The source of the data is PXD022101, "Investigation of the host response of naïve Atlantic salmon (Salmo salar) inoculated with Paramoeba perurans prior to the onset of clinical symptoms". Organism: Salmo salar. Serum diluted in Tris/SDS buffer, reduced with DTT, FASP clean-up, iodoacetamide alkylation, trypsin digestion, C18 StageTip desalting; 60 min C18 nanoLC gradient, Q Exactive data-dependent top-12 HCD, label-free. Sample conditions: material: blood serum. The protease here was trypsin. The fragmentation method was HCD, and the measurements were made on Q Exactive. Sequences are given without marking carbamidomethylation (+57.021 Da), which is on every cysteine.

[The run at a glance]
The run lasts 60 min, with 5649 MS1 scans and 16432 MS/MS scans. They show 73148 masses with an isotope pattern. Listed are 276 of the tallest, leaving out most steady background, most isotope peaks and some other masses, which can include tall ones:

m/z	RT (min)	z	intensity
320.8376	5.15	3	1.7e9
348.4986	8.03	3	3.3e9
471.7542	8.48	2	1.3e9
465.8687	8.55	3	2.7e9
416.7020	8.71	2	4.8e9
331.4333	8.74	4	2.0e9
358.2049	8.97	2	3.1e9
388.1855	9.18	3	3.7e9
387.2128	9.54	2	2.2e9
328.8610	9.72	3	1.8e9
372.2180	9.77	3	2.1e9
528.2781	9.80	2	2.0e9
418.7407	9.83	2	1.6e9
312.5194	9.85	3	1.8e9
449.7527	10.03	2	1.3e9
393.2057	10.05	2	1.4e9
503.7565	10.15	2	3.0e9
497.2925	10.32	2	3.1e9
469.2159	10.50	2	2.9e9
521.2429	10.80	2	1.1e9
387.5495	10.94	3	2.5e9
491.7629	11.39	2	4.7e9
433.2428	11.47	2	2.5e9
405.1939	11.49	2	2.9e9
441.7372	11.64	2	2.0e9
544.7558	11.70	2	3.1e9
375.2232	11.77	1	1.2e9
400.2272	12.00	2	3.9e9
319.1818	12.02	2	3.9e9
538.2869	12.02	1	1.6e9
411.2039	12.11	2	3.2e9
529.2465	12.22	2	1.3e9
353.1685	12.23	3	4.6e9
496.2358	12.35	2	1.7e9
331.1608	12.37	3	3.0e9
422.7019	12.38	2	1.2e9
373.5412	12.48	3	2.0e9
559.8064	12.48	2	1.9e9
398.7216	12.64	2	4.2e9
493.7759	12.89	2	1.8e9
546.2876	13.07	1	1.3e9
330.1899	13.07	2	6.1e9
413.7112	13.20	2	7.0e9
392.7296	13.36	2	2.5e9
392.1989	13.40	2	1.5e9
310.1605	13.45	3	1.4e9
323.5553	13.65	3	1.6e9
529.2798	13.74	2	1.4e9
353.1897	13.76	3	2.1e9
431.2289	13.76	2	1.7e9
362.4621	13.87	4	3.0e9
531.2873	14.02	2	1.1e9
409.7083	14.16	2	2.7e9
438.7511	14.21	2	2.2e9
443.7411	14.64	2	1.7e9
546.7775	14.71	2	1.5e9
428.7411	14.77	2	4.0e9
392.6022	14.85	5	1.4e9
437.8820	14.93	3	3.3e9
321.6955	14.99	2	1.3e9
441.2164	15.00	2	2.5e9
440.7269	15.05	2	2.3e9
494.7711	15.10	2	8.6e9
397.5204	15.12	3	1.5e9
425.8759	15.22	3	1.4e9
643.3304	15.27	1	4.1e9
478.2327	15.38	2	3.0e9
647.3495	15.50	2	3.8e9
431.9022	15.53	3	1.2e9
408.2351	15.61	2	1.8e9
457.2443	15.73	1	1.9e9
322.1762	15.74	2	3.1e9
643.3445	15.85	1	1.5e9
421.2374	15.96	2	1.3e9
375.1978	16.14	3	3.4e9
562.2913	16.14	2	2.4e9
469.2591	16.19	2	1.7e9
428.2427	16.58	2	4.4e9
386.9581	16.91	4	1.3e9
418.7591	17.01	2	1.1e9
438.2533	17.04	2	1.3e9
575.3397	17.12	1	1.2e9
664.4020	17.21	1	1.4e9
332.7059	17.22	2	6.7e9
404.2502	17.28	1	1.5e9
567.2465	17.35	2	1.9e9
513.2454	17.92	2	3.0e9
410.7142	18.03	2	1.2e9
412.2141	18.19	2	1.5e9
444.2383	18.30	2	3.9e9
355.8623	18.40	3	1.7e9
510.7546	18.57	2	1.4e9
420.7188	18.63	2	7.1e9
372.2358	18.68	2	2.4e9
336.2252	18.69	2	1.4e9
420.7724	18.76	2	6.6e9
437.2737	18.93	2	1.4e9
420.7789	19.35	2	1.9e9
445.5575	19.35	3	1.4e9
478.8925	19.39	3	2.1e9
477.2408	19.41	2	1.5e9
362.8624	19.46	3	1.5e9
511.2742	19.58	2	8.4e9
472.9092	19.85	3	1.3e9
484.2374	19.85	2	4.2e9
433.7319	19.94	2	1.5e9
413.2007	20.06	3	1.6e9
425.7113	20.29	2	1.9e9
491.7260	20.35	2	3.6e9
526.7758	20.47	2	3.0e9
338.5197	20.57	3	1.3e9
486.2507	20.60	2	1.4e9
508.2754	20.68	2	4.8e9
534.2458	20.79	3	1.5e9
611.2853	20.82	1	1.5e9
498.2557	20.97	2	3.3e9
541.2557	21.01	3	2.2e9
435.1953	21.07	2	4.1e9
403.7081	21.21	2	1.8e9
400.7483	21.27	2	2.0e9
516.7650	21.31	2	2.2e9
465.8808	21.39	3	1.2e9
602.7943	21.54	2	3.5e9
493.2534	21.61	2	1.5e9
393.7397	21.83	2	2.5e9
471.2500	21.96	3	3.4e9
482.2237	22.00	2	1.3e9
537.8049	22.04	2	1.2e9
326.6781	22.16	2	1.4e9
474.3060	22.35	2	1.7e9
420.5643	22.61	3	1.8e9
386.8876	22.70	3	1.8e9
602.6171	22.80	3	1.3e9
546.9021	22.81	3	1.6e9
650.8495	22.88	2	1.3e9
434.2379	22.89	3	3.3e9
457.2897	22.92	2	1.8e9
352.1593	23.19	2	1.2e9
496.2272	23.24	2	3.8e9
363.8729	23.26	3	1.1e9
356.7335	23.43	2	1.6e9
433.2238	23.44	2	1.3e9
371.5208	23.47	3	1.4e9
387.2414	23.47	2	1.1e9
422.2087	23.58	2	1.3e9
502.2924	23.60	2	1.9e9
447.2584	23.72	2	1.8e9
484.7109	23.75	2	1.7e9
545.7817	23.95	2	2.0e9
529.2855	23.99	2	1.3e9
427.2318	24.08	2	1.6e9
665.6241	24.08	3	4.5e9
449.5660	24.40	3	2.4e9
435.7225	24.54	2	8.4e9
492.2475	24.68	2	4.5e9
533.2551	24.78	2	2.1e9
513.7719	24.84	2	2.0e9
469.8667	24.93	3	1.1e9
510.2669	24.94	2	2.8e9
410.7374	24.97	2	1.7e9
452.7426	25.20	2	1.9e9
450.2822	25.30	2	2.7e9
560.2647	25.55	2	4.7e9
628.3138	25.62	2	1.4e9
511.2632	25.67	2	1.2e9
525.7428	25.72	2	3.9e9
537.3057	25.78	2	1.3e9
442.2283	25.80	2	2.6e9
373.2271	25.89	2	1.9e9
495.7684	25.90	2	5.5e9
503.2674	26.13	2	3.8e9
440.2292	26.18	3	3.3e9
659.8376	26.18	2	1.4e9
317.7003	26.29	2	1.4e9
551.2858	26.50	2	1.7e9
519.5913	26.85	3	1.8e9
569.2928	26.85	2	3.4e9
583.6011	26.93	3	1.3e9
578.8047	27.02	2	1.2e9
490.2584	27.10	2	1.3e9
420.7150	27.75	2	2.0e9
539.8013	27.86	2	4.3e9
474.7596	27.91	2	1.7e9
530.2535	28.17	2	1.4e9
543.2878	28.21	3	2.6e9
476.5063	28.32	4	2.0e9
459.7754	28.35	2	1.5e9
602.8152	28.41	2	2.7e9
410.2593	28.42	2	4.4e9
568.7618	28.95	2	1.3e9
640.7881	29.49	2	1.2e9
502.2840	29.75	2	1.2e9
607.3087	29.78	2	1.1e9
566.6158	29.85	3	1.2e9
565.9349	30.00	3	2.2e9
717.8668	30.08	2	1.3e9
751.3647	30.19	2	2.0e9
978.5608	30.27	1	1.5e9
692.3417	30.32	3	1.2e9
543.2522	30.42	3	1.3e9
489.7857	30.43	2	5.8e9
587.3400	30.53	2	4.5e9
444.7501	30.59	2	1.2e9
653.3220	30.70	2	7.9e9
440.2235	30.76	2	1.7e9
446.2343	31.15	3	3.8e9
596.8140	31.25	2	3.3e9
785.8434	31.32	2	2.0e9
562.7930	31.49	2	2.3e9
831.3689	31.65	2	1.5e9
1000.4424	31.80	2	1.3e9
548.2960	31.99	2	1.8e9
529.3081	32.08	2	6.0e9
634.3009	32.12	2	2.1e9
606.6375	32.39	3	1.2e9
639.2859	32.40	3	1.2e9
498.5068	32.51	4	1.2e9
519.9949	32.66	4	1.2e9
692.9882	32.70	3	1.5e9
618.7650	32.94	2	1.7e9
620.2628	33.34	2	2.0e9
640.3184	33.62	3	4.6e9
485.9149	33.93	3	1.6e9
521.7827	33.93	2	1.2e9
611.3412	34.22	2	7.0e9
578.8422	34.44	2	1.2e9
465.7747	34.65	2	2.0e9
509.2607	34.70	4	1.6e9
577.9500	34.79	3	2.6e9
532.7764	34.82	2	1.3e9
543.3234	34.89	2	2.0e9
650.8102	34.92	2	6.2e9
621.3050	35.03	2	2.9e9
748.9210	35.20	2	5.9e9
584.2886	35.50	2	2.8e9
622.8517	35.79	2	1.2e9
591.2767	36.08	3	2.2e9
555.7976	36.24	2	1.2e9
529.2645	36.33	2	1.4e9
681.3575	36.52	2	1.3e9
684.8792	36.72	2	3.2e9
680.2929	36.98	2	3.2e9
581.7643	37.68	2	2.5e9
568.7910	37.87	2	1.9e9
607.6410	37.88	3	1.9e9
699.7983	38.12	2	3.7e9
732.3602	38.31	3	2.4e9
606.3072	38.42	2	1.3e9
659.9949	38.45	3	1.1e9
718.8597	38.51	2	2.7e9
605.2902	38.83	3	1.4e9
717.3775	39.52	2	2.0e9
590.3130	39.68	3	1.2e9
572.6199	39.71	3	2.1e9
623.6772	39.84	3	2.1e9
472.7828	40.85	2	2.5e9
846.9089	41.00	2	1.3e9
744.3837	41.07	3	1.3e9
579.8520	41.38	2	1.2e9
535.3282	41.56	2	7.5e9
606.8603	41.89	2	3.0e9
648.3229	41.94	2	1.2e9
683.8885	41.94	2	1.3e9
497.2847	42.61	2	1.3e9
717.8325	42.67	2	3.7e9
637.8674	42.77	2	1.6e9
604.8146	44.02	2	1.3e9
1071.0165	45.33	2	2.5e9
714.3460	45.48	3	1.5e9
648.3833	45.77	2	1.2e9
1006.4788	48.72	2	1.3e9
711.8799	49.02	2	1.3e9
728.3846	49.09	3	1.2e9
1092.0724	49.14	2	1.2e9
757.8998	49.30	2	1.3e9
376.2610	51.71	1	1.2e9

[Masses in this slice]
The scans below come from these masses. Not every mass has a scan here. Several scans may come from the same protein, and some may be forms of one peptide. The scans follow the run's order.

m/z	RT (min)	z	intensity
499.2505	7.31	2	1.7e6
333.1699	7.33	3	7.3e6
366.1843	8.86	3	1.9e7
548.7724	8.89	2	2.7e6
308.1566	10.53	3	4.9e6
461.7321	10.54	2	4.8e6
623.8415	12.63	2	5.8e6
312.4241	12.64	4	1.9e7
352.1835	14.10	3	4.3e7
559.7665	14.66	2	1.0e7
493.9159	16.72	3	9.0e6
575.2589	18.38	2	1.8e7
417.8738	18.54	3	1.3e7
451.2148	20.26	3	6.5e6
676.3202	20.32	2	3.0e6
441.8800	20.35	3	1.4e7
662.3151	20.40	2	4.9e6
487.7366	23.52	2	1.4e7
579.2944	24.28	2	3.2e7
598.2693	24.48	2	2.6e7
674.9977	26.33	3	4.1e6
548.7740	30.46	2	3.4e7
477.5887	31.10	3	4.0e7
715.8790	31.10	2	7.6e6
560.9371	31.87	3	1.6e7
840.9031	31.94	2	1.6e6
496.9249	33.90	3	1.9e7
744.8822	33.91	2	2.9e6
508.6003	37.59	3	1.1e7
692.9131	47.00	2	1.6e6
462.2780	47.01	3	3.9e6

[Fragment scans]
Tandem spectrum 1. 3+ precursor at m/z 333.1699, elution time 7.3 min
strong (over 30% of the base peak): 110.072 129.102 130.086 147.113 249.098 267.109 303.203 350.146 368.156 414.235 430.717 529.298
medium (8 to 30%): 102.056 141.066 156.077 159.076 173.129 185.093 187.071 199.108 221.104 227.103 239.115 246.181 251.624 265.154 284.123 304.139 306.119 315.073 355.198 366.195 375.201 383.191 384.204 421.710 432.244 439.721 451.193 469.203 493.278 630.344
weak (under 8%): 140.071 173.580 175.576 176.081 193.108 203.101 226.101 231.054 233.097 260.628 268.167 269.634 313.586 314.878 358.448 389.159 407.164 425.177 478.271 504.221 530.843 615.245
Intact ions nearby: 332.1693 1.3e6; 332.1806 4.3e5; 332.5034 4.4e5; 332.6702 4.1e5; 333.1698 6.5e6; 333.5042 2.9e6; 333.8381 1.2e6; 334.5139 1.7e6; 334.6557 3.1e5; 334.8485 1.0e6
Top candidate: TEHTPEGVK 0.99
From: Alpha-1,4 glucan phosphorylase (pygma, B5DG55)
Peak labels:
147.113  y1 +K
246.181  y2 +V
303.203  y3 +G
432.244  y4 +E
529.298  y5 +P
265.154  y5^2+
630.344  y6 +T
384.204  y7^2+ +H
368.156  b3 +TEH
469.203  b4 +T
129.102  y1-H2O
130.086  y1-NH3
414.235  y4-H2O
375.201  y7-H2O^2+
439.721  y8-H2O^2+
350.146  b3-H2O
175.576  b3-H2O^2+
451.193  b4-H2O
226.101  b4-H2O^2+
203.101  a2
159.076  internal EG-CO
187.071  internal EG
199.108  internal TP
221.104  internal HT-H2O
227.103  internal PE
239.115  internal HT
249.098  internal EH-H2O
267.109  internal EH
284.123  internal PEG
383.191  internal PEGV
102.056  immonium E
110.072  immonium H

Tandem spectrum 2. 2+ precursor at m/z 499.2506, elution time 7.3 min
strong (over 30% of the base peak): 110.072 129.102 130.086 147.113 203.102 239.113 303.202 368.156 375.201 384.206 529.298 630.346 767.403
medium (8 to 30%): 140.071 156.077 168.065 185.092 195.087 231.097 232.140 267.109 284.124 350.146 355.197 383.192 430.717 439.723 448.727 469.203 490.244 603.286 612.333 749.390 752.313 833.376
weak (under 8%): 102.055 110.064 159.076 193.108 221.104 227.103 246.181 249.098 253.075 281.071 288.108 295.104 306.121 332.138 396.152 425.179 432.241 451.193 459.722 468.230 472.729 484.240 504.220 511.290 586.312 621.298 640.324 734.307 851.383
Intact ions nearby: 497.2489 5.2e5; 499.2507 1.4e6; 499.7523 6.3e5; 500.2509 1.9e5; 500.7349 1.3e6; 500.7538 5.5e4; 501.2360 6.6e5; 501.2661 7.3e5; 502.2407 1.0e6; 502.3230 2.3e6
Same neutral mass as scan 1, at another charge and at about the same time. The peaks in common include that scan's b4, y1, y2, y3, y4, y5, y6 and y7^2+.
Top candidate: TEHTPEGVK 0.99
From: Alpha-1,4 glucan phosphorylase (pygma, B5DG55)
Peak labels:
147.113  y1 +K
246.181  y2 +V
303.202  y3 +G
432.241  y4 +E
529.298  y5 +P
630.346  y6 +T
767.403  y7 +H
384.206  y7^2+
448.727  y8^2+ +E
231.097  b2 +TE
368.156  b3 +H
469.203  b4 +T
752.313  b7 +PEG
851.383  b8 +V
129.102  y1-H2O
130.086  y1-NH3
511.290  y5-H2O
612.333  y6-H2O
749.390  y7-H2O
375.201  y7-H2O^2+
439.723  y8-H2O^2+
350.146  b3-H2O
451.193  b4-H2O
734.307  b7-H2O
833.376  b8-H2O
203.102  a2
490.244  p-H2O^2+
221.104  internal HT-H2O
227.103  internal PE
239.113  internal HT
249.098  internal EH-H2O
267.109  internal EH
284.124  internal PEG
383.192  internal PEGV
102.055  immonium E
110.072  immonium H

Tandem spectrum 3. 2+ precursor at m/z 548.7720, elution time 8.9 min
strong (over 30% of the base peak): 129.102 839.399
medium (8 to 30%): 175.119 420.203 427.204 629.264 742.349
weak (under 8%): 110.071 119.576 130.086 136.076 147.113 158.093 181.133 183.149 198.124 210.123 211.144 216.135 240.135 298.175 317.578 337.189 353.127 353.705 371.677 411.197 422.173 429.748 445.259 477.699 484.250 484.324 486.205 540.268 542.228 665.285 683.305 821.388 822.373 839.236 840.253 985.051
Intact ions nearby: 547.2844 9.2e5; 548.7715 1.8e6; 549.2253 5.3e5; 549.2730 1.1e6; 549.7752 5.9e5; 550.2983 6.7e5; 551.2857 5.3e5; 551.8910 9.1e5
Top candidate: [Acetyl]-SKPLSDHDR 0.99
From: Alpha-1,4 glucan phosphorylase (pygma, B5DG55)
Peak labels:
175.119  y1 +R
427.204  y3 +HD
542.228  y4 +D
629.264  y5 +S
742.349  y6 +L
371.677  y6^2+
839.399  y7 +P
420.203  y7^2+
484.250  y8^2+ +K
158.093  y1-NH3
821.388  y7-H2O
822.373  y7-NH3
411.197  y7-H2O^2+
240.135  b2-H2O
337.189  b3-H2O
183.149  internal PL-CO
211.144  internal PL
298.175  internal PLS
665.285  internal PLSDHD
110.071  immonium H

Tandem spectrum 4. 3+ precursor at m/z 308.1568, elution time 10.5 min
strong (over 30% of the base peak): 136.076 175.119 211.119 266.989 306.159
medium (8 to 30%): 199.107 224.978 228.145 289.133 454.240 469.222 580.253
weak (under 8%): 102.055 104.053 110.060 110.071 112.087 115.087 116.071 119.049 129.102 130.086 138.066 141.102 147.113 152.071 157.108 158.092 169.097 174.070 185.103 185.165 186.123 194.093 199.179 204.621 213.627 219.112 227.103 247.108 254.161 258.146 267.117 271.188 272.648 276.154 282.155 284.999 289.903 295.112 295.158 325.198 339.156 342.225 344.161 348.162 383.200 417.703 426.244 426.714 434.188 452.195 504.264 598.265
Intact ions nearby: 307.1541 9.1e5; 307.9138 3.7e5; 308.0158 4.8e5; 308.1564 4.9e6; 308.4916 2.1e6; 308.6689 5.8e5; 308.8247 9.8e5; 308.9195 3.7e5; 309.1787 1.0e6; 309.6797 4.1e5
Top candidate: ARPEYMR 0.99
From: Alpha-1,4 glucan phosphorylase (pygma, B5DG55)
Peak labels:
175.119  y1 +R
306.159  y2 +M
469.222  y3 +Y
598.265  y4 +E
348.162  y5^2+ +P
228.145  b2 +AR
325.198  b3 +P
454.240  b4 +E
157.108  y1-H2O
158.092  y1-NH3
289.133  y2-NH3
452.195  y3-NH3
580.253  y4-H2O
339.156  y5-H2O^2+
417.703  y6-NH3^2+
211.119  b2-NH3
219.112  b4-NH3^2+
426.244  a4
199.107  internal PE-CO
227.103  internal PE
254.161  internal RP
267.117  internal YM-CO
295.112  internal YM
383.200  internal RPE
102.055  immonium E
104.053  immonium M
112.087  immonium R-NH3
136.076  immonium Y

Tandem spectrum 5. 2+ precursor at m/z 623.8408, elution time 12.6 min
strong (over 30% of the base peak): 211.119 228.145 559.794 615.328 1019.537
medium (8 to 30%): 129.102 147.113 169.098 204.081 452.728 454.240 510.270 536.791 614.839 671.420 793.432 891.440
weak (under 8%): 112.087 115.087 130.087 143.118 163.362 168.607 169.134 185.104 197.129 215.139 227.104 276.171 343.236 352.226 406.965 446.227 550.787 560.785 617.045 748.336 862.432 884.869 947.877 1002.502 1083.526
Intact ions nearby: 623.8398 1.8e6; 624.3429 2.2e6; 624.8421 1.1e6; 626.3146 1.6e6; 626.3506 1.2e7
Compared with scan 4, the neutral mass is about 324.22 Da heavier. Recurring here: that scan's b2 and b4. Moved by the same mass, divided by the ion's charge: that scan's y3 to 793.432 (y6 here), y5^2+ to 510.270 (y8^2+ here).
Top candidate: ARPEYMRPVK 0.98
From: Alpha-1,4 glucan phosphorylase (pygma, B5DG55)
Peak labels:
147.113  y1 +K
343.236  y3 +PV
793.432  y6 +YMR
1019.537  y8 +PE
510.270  y8^2+
228.145  b2 +AR
454.240  b4 +PE
748.336  b6 +YM
452.728  b7^2+ +R
550.787  b9^2+ +PV
129.102  y1-H2O
130.087  y1-NH3
1002.502  y8-NH3
211.119  b2-NH3
1083.526  b9-NH3
614.839  p-H2O^2+
615.328  p-NH3^2+
169.134  internal PV-CO
197.129  internal PV
227.104  internal PE
112.087  immonium R-NH3

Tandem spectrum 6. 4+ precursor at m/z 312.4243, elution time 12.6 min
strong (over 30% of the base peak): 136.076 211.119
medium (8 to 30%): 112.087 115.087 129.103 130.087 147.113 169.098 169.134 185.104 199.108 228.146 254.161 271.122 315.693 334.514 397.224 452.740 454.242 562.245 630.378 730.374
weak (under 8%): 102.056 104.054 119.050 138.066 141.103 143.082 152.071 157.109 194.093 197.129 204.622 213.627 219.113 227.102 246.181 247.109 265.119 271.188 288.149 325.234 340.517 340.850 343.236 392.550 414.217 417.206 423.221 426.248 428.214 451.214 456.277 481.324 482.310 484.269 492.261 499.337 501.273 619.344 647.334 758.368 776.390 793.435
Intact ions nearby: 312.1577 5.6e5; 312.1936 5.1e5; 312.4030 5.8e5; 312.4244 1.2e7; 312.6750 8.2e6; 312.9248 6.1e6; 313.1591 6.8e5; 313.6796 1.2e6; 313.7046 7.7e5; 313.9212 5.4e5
Same neutral mass as scan 5, in a different charge state and at about the same time. Recurring here: that scan's b2, b4, y1, y3 and y6.
Top candidate: ARPEYMRPVK 0.99
From: Alpha-1,4 glucan phosphorylase (pygma, B5DG55)
Peak labels:
147.113  y1 +K
246.181  y2 +V
343.236  y3 +P
499.337  y4 +R
630.378  y5 +M
315.693  y5^2+
793.435  y6 +Y
397.224  y6^2+
340.517  y8^3+ +PE
392.550  y9^3+ +R
228.146  b2 +AR
454.242  b4 +PE
129.103  y1-H2O
130.087  y1-NH3
481.324  y4-H2O
482.310  y4-NH3
452.740  y7-H2O^2+
211.119  b2-NH3
219.113  b4-NH3^2+
426.248  a4
169.134  internal PV-CO
197.129  internal PV
199.108  internal PE-CO
227.102  internal PE
254.161  internal RP
288.149  internal MR
451.214  internal YMR
484.269  internal MRPV
102.056  immonium E
104.054  immonium M
112.087  immonium R-NH3
136.076  immonium Y

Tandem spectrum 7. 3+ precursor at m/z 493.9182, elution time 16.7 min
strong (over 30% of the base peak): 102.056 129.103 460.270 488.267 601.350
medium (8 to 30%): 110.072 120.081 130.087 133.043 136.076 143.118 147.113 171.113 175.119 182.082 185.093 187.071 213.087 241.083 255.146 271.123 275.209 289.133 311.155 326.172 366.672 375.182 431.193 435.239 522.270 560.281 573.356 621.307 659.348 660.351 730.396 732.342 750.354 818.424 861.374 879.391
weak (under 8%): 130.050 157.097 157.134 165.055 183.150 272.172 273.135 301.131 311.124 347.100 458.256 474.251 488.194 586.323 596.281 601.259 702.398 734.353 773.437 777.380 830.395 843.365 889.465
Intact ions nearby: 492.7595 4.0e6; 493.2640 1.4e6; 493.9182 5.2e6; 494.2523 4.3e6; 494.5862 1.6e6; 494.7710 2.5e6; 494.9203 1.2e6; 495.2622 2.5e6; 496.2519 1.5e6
Top candidate: RMSLIEEGECKK 0.90
From: Alpha-1,4 glucan phosphorylase (pygma, B5DG55)
Peak labels:
147.113  y1 +K
275.209  y2 +K
435.239  y3 +C
621.307  y5 +GE
311.155  y5^2+
750.354  y6 +E
879.391  y7 +E
375.182  b3 +RMS
488.267  b4 +L
601.350  b5 +I
730.396  b6 +E
129.103  y1-H2O
130.087  y1-NH3
732.342  y6-H2O
366.672  y6-H2O^2+
861.374  y7-H2O
431.193  y7-H2O^2+
271.123  b2-NH3
460.270  a4
573.356  a5
702.398  a6
187.071  internal EG
289.133  internal CK
347.100  internal GEC
102.056  immonium E
133.043  immonium C(cam)

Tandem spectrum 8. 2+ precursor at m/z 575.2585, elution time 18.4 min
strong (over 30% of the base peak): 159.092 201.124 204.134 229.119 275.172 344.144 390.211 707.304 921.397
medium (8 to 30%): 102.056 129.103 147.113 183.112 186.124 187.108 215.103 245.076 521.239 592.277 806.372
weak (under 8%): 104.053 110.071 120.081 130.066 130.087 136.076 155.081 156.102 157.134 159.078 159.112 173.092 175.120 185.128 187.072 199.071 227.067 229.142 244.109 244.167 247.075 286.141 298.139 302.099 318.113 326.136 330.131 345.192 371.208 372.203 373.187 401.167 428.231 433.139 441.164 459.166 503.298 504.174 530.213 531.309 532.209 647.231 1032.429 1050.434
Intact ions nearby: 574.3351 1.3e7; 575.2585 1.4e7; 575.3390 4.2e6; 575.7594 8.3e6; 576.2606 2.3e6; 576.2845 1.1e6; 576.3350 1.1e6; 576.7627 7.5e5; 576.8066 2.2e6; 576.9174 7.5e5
Top candidate: VEDVDAMDAGK 0.99
From: a variant or close relative of Alpha-1,4 glucan phosphorylase (pygma, B5DG55)
Peak labels:
147.113  y1 +K
204.134  y2 +G
275.172  y3 +A
521.239  y5 +MD
592.277  y6 +A
707.304  y7 +D
806.372  y8 +V
921.397  y9 +D
1050.434  y10 +E
229.119  b2 +VE
344.144  b3 +D
129.103  y1-H2O
130.087  y1-NH3
186.124  y2-H2O
187.108  y2-NH3
1032.429  y10-H2O
326.136  b3-H2O
201.124  a2
159.078  internal DA-CO
187.072  internal DA
215.103  internal DV
227.067  internal ED-H2O
245.076  internal ED
247.075  internal MD
286.141  internal VDA
318.113  internal DAM
330.131  internal DVD
401.167  internal DVDA
433.139  internal DAMD
102.056  immonium E
104.053  immonium M

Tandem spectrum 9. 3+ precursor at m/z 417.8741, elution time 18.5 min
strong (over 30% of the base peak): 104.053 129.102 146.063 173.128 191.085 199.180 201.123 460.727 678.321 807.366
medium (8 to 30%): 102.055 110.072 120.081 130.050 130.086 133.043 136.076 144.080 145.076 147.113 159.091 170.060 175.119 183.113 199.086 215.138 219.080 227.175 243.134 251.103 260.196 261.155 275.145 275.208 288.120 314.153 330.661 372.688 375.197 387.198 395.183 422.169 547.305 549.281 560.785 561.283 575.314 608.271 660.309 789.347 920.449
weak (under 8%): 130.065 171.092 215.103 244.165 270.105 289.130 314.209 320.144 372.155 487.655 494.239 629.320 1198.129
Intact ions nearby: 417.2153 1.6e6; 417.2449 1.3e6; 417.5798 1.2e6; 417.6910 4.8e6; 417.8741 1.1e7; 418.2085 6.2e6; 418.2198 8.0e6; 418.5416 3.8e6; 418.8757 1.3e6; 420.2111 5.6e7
Top candidate: MSLIEEGGCKK 0.99
From: a variant or close relative of Alpha-1,4 glucan phosphorylase (pygma, B5DG55)
Peak labels:
147.113  y1 +K
275.208  y2 +K
549.281  y5 +GGC
275.145  y5^2+
678.321  y6 +E
807.366  y7 +E
920.449  y8 +I
460.727  y8^2+
560.785  y10^2+ +SL
219.080  b2 +MS
129.102  y1-H2O
130.086  y1-NH3
660.309  y6-H2O
330.661  y6-H2O^2+
789.347  y7-H2O
395.183  y7-H2O^2+
314.153  b3-H2O
191.085  a2
314.209  internal SLI
102.055  immonium E
104.053  immonium M
133.043  immonium C(cam)
561.283  y10^2+ iso1

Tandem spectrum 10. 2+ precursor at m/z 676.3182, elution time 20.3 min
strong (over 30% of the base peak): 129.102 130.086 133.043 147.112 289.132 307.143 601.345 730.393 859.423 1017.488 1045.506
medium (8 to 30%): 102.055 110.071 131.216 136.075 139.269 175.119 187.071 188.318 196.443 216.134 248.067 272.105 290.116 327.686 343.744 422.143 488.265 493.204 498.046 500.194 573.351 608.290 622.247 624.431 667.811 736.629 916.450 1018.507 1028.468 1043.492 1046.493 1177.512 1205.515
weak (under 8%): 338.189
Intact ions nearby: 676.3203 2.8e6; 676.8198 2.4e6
Relative to scan 7, the neutral mass is about 128.11 Da lighter. The peaks in common include that scan's b4, b5, b6 and y1. Shifted by that mass: that scan's y5 to 493.204 (y4 here), y6 to 622.247 (y5 here).
Top candidate: RMSLIEEGECK 0.99
From: Alpha-1,4 glucan phosphorylase (pygma, B5DG55)
Peak labels:
147.112  y1 +K
307.143  y2 +C
493.204  y4 +GE
622.247  y5 +E
488.265  b4
601.345  b5 +I
730.393  b6 +E
859.423  b7 +E
916.450  b8 +G
1045.506  b9 +E
1205.515  b10 +C
129.102  y1-H2O
130.086  y1-NH3
289.132  y2-H2O
290.116  y2-NH3
1046.493  y9-H2O
1177.512  y10-H2O
1028.468  b9-NH3
573.351  a5
667.811  p-NH3^2+
187.071  internal EG
102.055  immonium E
133.043  immonium C(cam)

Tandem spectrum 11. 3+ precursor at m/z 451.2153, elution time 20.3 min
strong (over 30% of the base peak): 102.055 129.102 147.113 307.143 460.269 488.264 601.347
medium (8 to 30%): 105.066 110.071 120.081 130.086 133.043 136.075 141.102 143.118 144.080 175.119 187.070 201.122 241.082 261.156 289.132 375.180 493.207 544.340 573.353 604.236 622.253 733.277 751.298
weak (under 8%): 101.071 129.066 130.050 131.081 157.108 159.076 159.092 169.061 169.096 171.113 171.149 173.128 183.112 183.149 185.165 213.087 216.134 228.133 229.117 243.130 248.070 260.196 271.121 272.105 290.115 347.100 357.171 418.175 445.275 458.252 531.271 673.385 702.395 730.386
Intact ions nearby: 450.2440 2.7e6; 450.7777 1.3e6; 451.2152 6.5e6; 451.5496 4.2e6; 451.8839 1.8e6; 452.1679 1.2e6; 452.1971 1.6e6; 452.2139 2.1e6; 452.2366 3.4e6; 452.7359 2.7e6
The same neutral mass as scan 10, at another charge and at about the same time. Shared peaks include scan 10's b4, b5, b6, y1, y2, y4 and y5.
Top candidate: RMSLIEEGECK 0.99
From: Alpha-1,4 glucan phosphorylase (pygma, B5DG55)
Peak labels:
147.113  y1 +K
307.143  y2 +C
493.207  y4 +GE
622.253  y5 +E
751.298  y6 +E
375.180  b3 +RMS
488.264  b4 +L
601.347  b5 +I
730.386  b6 +E
129.102  y1-H2O
130.086  y1-NH3
289.132  y2-H2O
290.115  y2-NH3
418.175  y3-H2O
604.236  y5-H2O
733.277  y6-H2O
271.121  b2-NH3
357.171  b3-H2O
460.269  a4
573.353  a5
702.395  a6
347.100  internal GEC
102.055  immonium E
133.043  immonium C(cam)

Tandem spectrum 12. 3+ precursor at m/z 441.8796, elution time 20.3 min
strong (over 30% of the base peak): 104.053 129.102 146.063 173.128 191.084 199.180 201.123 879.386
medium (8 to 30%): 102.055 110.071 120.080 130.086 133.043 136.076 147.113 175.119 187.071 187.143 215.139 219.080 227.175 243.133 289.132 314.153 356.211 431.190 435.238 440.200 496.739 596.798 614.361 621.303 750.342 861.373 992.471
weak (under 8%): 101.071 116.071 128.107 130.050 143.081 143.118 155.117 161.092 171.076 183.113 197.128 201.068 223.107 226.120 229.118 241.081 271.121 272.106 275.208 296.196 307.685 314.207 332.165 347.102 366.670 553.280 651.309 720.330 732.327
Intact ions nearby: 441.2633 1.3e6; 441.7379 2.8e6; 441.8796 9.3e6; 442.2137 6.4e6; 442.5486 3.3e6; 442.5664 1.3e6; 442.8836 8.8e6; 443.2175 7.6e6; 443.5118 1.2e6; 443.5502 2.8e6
Compared with scan 7, the neutral mass is about 156.12 Da lighter. Shared peaks include that scan's y1, y2, y3, y5, y6 and y7.
Top candidate: MSLIEEGECKK 0.99
From: Alpha-1,4 glucan phosphorylase (pygma, B5DG55)
Peak labels:
147.113  y1 +K
275.208  y2 +K
435.238  y3 +C
621.303  y5 +GE
750.342  y6 +E
879.386  y7 +E
440.200  y7^2+
992.471  y8 +I
496.739  y8^2+
553.280  y9^2+ +L
596.798  y10^2+ +S
219.080  b2 +MS
332.165  b3 +L
129.102  y1-H2O
130.086  y1-NH3
732.327  y6-H2O
366.670  y6-H2O^2+
861.373  y7-H2O
431.190  y7-H2O^2+
201.068  b2-H2O
314.153  b3-H2O
191.084  a2
173.128  internal SL-CO
183.113  internal SL-H2O
187.071  internal EG
199.180  internal LI-CO
201.123  internal SL
215.139  internal IE-CO
227.175  internal LI
243.133  internal IE
289.132  internal CK
296.196  internal SLI-H2O
314.207  internal SLI
347.102  internal GEC
102.055  immonium E
104.053  immonium M
133.043  immonium C(cam)

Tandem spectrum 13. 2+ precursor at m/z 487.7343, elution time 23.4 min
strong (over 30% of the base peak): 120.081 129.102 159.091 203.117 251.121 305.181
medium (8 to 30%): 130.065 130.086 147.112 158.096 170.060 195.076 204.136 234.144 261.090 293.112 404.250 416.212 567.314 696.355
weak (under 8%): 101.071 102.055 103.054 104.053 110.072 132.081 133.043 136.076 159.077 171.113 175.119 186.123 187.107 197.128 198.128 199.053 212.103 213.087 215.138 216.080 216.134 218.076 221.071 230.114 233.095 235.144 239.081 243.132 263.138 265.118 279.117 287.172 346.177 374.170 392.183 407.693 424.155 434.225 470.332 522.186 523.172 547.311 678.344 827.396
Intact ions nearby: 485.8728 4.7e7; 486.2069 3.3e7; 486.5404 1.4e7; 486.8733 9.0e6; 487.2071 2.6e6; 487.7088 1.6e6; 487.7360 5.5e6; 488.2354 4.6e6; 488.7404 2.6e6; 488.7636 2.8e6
Top candidate: FMEYVASK 0.99
From: a variant or close relative of Alpha-1,4 glucan phosphorylase (pygma, B5DG55)
Peak labels:
147.112  y1 +K
234.144  y2 +S
305.181  y3 +A
404.250  y4 +V
567.314  y5 +Y
696.355  y6 +E
827.396  y7 +M
279.117  b2 +FM
129.102  y1-H2O
130.086  y1-NH3
216.134  y2-H2O
287.172  y3-H2O
678.344  y6-H2O
251.121  a2
159.077  internal AS
171.113  internal VA
233.095  internal ME-CO
235.144  internal YV-CO
261.090  internal ME
263.138  internal YV
265.118  internal EY-CO
293.112  internal EY
374.170  internal EYV-H2O
392.183  internal EYV
424.155  internal MEY
102.055  immonium E
104.053  immonium M
120.081  immonium F
136.076  immonium Y

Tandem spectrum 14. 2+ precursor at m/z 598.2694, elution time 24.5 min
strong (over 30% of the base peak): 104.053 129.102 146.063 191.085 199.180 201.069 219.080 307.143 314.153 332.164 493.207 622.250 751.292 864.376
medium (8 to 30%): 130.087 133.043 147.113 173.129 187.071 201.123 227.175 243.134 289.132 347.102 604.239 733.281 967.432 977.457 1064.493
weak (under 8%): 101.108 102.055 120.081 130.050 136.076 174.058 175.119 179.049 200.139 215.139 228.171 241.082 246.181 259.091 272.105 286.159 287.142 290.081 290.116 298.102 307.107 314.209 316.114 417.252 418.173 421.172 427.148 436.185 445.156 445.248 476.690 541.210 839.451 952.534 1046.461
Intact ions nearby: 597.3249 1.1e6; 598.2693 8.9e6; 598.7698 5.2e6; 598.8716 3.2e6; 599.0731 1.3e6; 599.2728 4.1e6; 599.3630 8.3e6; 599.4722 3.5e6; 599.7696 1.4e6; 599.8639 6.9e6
Relative to scan 12, the neutral mass is about 128.09 Da lighter. Shared peaks include that scan's b2, b3 and y1. Shifted by that mass: that scan's y3 to 307.143 (y2 here), y5 to 493.207 (y4 here), y6 to 622.250 (y5 here), y7 to 751.292 (y6 here), y8 to 864.376 (y7 here).
Top candidate: MSLIEEGECK 0.99
From: Alpha-1,4 glucan phosphorylase (pygma, B5DG55)
Peak labels:
147.113  y1 +K
307.143  y2 +C
436.185  y3 +E
493.207  y4 +G
622.250  y5 +E
751.292  y6 +E
864.376  y7 +I
977.457  y8 +L
1064.493  y9 +S
219.080  b2 +MS
332.164  b3 +L
445.248  b4 +I
129.102  y1-H2O
130.087  y1-NH3
289.132  y2-H2O
290.116  y2-NH3
418.173  y3-H2O
604.239  y5-H2O
733.281  y6-H2O
201.069  b2-H2O
314.153  b3-H2O
191.085  a2
417.252  a4
173.129  internal SL-CO
187.071  internal EG
199.180  internal LI-CO
201.123  internal SL
215.139  internal IE-CO
227.175  internal LI
241.082  internal EE-H2O
243.134  internal IE
259.091  internal EE
290.081  internal EC
298.102  internal EEG-H2O
314.209  internal SLI
316.114  internal EEG
347.102  internal GEC
445.156  internal EEGE
101.108  immonium K
102.055  immonium E
104.053  immonium M
133.043  immonium C(cam)

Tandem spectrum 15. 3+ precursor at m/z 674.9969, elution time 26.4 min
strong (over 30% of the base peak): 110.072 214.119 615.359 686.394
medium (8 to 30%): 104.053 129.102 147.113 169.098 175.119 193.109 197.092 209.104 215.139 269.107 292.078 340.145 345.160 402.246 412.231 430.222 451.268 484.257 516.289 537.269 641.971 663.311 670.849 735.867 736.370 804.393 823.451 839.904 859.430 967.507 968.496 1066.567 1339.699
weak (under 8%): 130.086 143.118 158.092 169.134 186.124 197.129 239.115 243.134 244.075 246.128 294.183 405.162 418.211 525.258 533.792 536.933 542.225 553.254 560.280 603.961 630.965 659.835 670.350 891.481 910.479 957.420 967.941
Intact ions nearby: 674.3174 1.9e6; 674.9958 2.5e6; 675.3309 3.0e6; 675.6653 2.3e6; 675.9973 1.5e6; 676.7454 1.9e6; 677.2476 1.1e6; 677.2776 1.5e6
Top candidate: VNMAHMCIVGSHAVNGVAR 0.99
From: Alpha-1,4 glucan phosphorylase (pygma, B5DG55)
Peak labels:
175.119  y1 +R
402.246  y4 +GVA
516.289  y5 +N
615.359  y6 +V
686.394  y7 +A
823.451  y8 +H
412.231  y8^2+
910.479  y9 +S
967.507  y10 +G
484.257  y10^2+
1066.567  y11 +V
533.792  y11^2+
1339.699  y13 +CI
670.350  y13^2+
735.867  y14^2+ +M
804.393  y15^2+ +H
560.280  y16^3+ +A
603.961  y17^3+ +M
641.971  y18^3+ +N
214.119  b2 +VN
345.160  b3 +M
553.254  b5 +AH
957.420  b8 +MCI
158.092  y1-NH3
197.092  b2-NH3
186.124  a2
525.258  a5
209.104  internal AH
269.107  internal HM
292.078  internal MC
340.145  internal MAH
405.162  internal MCI
542.225  internal HMCI
104.053  immonium M
110.072  immonium H
670.849  y13^2+ iso1
736.370  y14^2+ iso1

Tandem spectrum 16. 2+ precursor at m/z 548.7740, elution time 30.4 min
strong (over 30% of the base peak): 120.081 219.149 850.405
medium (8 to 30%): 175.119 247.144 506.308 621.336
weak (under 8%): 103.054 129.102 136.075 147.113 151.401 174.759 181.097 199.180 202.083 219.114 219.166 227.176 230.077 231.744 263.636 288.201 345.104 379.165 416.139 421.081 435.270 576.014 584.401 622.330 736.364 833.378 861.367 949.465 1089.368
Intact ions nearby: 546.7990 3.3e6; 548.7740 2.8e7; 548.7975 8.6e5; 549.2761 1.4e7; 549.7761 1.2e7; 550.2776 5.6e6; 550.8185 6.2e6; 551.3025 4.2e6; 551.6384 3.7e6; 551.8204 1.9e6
Top candidate: FVNDDAFIR 0.99
From: a variant or close relative of Alpha-1,4 glucan phosphorylase (pygma, B5DG55)
Peak labels:
175.119  y1 +R
288.201  y2 +I
435.270  y3 +F
506.308  y4 +A
621.336  y5 +D
736.364  y6 +D
850.405  y7 +N
949.465  y8 +V
247.144  b2 +FV
833.378  y7-NH3
219.149  a2
202.083  internal ND-CO
219.114  internal AF
230.077  internal ND
345.104  internal NDD
416.139  internal NDDA
120.081  immonium F

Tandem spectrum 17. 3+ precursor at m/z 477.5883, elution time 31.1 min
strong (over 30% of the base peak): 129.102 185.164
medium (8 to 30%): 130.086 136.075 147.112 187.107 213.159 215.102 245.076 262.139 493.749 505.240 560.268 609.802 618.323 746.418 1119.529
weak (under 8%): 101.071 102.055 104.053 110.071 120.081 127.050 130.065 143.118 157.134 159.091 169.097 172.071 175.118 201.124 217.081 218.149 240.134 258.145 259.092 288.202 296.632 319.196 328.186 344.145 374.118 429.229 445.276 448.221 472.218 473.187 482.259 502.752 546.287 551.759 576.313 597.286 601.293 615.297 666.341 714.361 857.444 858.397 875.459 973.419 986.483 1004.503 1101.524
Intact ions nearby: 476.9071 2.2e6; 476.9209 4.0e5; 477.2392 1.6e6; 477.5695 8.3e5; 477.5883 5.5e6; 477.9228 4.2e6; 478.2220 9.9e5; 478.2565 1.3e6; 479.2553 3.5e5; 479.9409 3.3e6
Top candidate: VLVDEEKLGWDK 0.99
From: a variant or close relative of Alpha-1,4 glucan phosphorylase (pygma, B5DG55)
Peak labels:
147.112  y1 +K
262.139  y2 +D
448.221  y3 +W
505.240  y4 +G
618.323  y5 +L
746.418  y6 +K
875.459  y7 +E
1004.503  y8 +E
502.752  y8^2+
1119.529  y9 +D
560.268  y9^2+
609.802  y10^2+ +V
666.341  y11^2+ +L
213.159  b2 +VL
129.102  y1-H2O
130.086  y1-NH3
601.293  y5-NH3
857.444  y7-H2O
429.229  y7-H2O^2+
986.483  y8-H2O
493.749  y8-H2O^2+
1101.524  y9-H2O
551.759  y9-NH3^2+
185.164  a2
187.107  internal VD-CO
215.102  internal VD
217.081  internal DE-CO
240.134  internal EK-H2O
245.076  internal DE
258.145  internal EK
259.092  internal EE
328.186  internal LVD
344.145  internal VDE
374.118  internal DEE
472.218  internal LGWD
473.187  internal VDEE
102.055  immonium E
159.091  immonium W

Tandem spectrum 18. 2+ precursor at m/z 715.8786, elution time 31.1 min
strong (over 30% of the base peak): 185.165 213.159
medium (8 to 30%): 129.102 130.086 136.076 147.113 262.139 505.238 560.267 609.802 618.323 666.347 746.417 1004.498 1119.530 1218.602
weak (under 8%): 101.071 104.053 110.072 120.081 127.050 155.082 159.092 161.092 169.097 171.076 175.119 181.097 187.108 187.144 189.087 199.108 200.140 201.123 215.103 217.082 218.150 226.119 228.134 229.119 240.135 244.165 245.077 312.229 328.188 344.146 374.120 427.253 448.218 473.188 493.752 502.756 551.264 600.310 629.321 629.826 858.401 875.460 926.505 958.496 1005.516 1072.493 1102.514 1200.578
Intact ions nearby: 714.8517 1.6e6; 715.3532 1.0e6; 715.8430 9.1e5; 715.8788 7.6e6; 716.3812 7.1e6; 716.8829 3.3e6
The same neutral mass as scan 17, at another charge and at about the same time. The peaks in common include that scan's y6, y7, y8, y8^2+, y9, y9^2+, y10^2+ and y11^2+.
Top candidate: VLVDEEKLGWDK 0.99
From: a variant or close relative of Alpha-1,4 glucan phosphorylase (pygma, B5DG55)
Peak labels:
147.113  y1 +K
262.139  y2 +D
448.218  y3 +W
505.238  y4 +G
618.323  y5 +L
746.417  y6 +K
875.460  y7 +E
1004.498  y8 +E
502.756  y8^2+
1119.530  y9 +D
560.267  y9^2+
1218.602  y10 +V
609.802  y10^2+
666.347  y11^2+ +L
213.159  b2 +VL
312.229  b3 +V
427.253  b4 +D
129.102  y1-H2O
130.086  y1-NH3
600.310  y5-H2O
493.752  y8-H2O^2+
1102.514  y9-NH3
551.264  y9-H2O^2+
1200.578  y10-H2O
185.165  a2
187.108  internal VD-CO
215.103  internal VD
217.082  internal DE-CO
245.077  internal DE
328.188  internal LVD
344.146  internal VDE
374.120  internal DEE
473.188  internal VDEE
159.092  immonium W

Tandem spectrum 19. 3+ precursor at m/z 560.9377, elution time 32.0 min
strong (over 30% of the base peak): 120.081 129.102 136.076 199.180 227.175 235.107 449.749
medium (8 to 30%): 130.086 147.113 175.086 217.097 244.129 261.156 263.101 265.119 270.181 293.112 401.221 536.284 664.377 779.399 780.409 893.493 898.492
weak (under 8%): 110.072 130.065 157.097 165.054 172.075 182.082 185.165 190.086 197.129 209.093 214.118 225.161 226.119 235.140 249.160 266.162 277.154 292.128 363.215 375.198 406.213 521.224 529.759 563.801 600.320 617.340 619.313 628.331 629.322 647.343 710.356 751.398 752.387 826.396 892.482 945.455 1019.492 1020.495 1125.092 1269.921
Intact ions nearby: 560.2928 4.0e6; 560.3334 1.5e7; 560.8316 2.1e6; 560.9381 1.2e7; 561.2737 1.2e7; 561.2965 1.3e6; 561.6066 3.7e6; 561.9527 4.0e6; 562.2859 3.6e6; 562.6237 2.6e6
Top candidate: DFYELDPHKFQNK 0.99
From: Alpha-1,4 glucan phosphorylase (pygma, B5DG55)
Peak labels:
147.113  y1 +K
261.156  y2 +N
536.284  y4 +FQ
664.377  y5 +K
401.221  y6^2+ +H
898.492  y7 +P
449.749  y7^2+
563.801  y9^2+ +LD
628.331  y10^2+ +E
263.101  b2 +DF
129.102  y1-H2O
130.086  y1-NH3
244.129  y2-NH3
647.343  y5-NH3
619.313  y10-H2O^2+
235.107  a2
265.119  internal YE-CO
266.162  internal HK
293.112  internal YE
363.215  internal PHK
521.224  internal YELD
752.387  internal PHKFQN
110.072  immonium H
120.081  immonium F
136.076  immonium Y

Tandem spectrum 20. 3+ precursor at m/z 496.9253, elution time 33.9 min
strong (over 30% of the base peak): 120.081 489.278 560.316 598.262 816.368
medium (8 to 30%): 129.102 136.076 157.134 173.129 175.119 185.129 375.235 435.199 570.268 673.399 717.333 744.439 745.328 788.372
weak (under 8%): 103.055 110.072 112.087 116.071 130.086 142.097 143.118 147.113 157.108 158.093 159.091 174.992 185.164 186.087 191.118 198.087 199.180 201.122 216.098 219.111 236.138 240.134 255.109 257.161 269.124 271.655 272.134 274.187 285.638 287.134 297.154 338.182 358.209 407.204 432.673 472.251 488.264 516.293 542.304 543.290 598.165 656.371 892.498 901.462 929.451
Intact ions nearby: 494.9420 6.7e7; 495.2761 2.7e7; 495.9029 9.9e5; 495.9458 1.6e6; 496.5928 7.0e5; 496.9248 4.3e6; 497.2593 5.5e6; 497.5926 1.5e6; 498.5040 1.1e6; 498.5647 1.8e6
Top candidate: RDYYFALANTVR 0.99
From: Alpha-1,4 glucan phosphorylase (pygma, B5DG55)
Peak labels:
175.119  y1 +R
274.187  y2 +V
375.235  y3 +T
489.278  y4 +N
560.316  y5 +A
673.399  y6 +L
744.439  y7 +A
272.134  b2 +RD
435.199  b3 +Y
598.262  b4 +Y
745.328  b5 +F
816.368  b6 +A
929.451  b7 +L
157.108  y1-H2O
158.093  y1-NH3
257.161  y2-NH3
358.209  y3-NH3
472.251  y4-NH3
236.138  y4-H2O^2+
542.304  y5-H2O
543.290  y5-NH3
271.655  y5-H2O^2+
656.371  y6-NH3
255.109  b2-NH3
407.204  a3
570.268  a4
717.333  a5
788.372  a6
901.462  a7
157.134  internal AL-CO
173.129  internal TV-CO
185.129  internal AL
186.087  internal AN
191.118  internal FA-CO
198.087  internal NT-H2O
201.122  internal TV
216.098  internal NT
219.111  internal FA
269.124  internal ANT-H2O
287.134  internal ANT
112.087  immonium R-NH3
120.081  immonium F
136.076  immonium Y

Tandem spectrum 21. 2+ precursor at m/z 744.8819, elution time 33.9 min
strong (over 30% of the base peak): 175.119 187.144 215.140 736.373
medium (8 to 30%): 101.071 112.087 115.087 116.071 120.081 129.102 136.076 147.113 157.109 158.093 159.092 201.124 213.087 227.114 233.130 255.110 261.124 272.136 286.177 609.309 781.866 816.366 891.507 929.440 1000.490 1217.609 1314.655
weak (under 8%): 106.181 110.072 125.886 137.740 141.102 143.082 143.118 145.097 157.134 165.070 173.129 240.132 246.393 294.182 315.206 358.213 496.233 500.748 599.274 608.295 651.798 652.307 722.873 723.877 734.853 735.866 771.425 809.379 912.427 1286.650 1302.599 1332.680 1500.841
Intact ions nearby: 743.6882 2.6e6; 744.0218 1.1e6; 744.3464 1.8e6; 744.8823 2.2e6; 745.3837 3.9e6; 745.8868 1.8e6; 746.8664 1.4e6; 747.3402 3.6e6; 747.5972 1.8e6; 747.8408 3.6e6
The same neutral mass as scan 20, at another charge and at about the same time. The peaks in common include scan 20's b2, b6, b7 and y1.
Top candidate: RDYYFALANTVR 0.99
From: Alpha-1,4 glucan phosphorylase (pygma, B5DG55)
Peak labels:
175.119  y1 +R
891.507  y8
1332.680  y11 +DYY
272.136  b2 +RD
816.366  b6
929.440  b7 +L
1000.490  b8 +A
500.748  b8^2+
608.295  b10^2+ +NT
1314.655  b11 +V
157.109  y1-H2O
158.093  y1-NH3
358.213  y3-NH3
255.110  b2-NH3
912.427  b7-NH3
1286.650  a11
736.373  p-NH3^2+
173.129  internal TV-CO
201.124  internal TV
112.087  immonium R-NH3
120.081  immonium F
136.076  immonium Y

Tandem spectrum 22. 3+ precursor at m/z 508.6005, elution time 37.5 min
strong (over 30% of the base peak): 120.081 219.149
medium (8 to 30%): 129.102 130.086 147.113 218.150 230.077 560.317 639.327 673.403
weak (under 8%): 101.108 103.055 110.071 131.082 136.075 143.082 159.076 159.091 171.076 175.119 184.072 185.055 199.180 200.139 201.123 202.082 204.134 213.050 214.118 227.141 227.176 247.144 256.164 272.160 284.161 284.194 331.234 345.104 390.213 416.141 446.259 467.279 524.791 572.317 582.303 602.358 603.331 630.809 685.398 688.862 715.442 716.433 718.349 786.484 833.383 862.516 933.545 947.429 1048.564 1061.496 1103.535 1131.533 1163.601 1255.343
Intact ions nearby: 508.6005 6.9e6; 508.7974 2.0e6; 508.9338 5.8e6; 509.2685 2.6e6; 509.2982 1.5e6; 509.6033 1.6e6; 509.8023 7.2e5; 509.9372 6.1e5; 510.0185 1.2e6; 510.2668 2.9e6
Compared with scan 16, this peptide measures about 427.25 Da heavier. Recurring here: scan 16's b2. Shifted by that mass: scan 16's y1 to 602.358 (y5 here), y2 to 715.442 (y6 here), y3 to 862.516 (y7 here), y4 to 933.545 (y8 here), y5 to 1048.564 (y9 here).
Top candidate: FVNDDAFIRDIAK 0.99
From: a variant or close relative of Alpha-1,4 glucan phosphorylase (pygma, B5DG55)
Peak labels:
147.113  y1 +K
218.150  y2 +A
331.234  y3 +I
446.259  y4 +D
602.358  y5 +R
715.442  y6 +I
862.516  y7 +F
933.545  y8 +A
467.279  y8^2+
1048.564  y9 +D
524.791  y9^2+
1163.601  y10 +D
582.303  y10^2+
639.327  y11^2+ +N
688.862  y12^2+ +V
247.144  b2 +FV
129.102  y1-H2O
130.086  y1-NH3
200.139  y2-H2O
201.123  y2-NH3
630.809  y11-NH3^2+
1061.496  b9-NH3
219.149  a2
202.082  internal ND-CO
214.118  internal VN
230.077  internal ND
345.104  internal NDD
416.141  internal NDDA
101.108  immonium K
120.081  immonium F

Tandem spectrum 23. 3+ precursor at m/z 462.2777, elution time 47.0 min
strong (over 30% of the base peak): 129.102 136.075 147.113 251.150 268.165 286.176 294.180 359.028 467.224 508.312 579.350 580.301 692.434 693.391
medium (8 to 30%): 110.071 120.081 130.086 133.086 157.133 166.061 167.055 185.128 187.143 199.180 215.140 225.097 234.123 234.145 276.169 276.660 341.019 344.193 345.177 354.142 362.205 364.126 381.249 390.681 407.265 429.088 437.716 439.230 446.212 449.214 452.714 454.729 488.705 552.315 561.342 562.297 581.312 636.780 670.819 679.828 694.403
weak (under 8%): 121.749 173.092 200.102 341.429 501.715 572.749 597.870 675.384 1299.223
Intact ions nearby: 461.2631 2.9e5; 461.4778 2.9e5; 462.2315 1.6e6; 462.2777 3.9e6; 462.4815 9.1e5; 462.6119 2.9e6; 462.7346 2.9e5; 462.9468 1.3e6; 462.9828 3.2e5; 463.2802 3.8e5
Top candidate: IHSEILIATLFK 0.99
From: a variant or close relative of Alpha-1,4 glucan phosphorylase (pygma, B5DG55)
Peak labels:
147.113  y1 +K
294.180  y2 +F
407.265  y3 +L
508.312  y4 +T
579.350  y5 +A
692.434  y6 +I
251.150  b2 +IH
467.224  b4 +SE
693.391  b6 +IL
129.102  y1-H2O
130.086  y1-NH3
276.169  y2-H2O
561.342  y5-H2O
449.214  b4-H2O
562.297  b5-H2O
675.384  b6-H2O
439.230  a4
157.133  internal IA-CO
173.092  internal AT
185.128  internal IA
187.143  internal TL-CO
215.140  internal TL
225.097  internal HS
268.165  internal IAT-H2O
286.176  internal IAT
344.193  internal TLF-H2O
354.142  internal HSE
362.205  internal TLF
110.071  immonium H
120.081  immonium F

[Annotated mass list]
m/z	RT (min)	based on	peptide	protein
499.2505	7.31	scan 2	TEHTPEGVK	pygma
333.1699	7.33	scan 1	TEHTPEGVK	pygma
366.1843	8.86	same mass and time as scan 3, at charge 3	[Acetyl]-SKPLSDHDR	pygma
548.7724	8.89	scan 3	[Acetyl]-SKPLSDHDR	pygma
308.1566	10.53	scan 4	ARPEYMR	pygma
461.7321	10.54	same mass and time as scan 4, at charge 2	ARPEYMR	pygma
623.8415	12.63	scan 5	ARPEYMRPVK	pygma
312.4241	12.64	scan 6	ARPEYMRPVK	pygma
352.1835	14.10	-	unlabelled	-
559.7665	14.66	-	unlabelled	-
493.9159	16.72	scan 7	RMSLIEEGECKK	pygma
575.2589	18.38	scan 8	VEDVDAMDAGK	a variant or close relative of pygma
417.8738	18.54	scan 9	MSLIEEGGCKK	a variant or close relative of pygma
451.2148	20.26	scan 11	RMSLIEEGECK	pygma
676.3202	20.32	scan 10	RMSLIEEGECK	pygma
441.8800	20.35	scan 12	MSLIEEGECKK	pygma
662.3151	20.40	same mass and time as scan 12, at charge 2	MSLIEEGECKK	pygma
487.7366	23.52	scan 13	FMEYVASK	a variant or close relative of pygma
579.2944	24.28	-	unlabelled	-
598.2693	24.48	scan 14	MSLIEEGECK	pygma
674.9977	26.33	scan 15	VNMAHMCIVGSHAVNGVAR	pygma
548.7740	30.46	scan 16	FVNDDAFIR	a variant or close relative of pygma
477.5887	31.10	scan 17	VLVDEEKLGWDK	a variant or close relative of pygma
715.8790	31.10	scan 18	VLVDEEKLGWDK	a variant or close relative of pygma
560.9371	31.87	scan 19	DFYELDPHKFQNK	pygma
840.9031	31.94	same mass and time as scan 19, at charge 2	DFYELDPHKFQNK	pygma
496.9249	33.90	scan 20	RDYYFALANTVR	pygma
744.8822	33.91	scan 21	RDYYFALANTVR	pygma
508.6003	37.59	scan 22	FVNDDAFIRDIAK	a variant or close relative of pygma
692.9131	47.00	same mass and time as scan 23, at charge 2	IHSEILIATLFK	a variant or close relative of pygma
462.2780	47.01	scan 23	IHSEILIATLFK	a variant or close relative of pygma

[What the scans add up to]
- Scans 1, 2, 3, 4, 5, 6, 7, 8, 9, 10, 11, 12, 13, 14, 15, 16, 17, 18, 19, 20, 21, 22 and 23: 18 peptides of Alpha-1,4 glucan phosphorylase (pygma, B5DG55) or of its close relatives.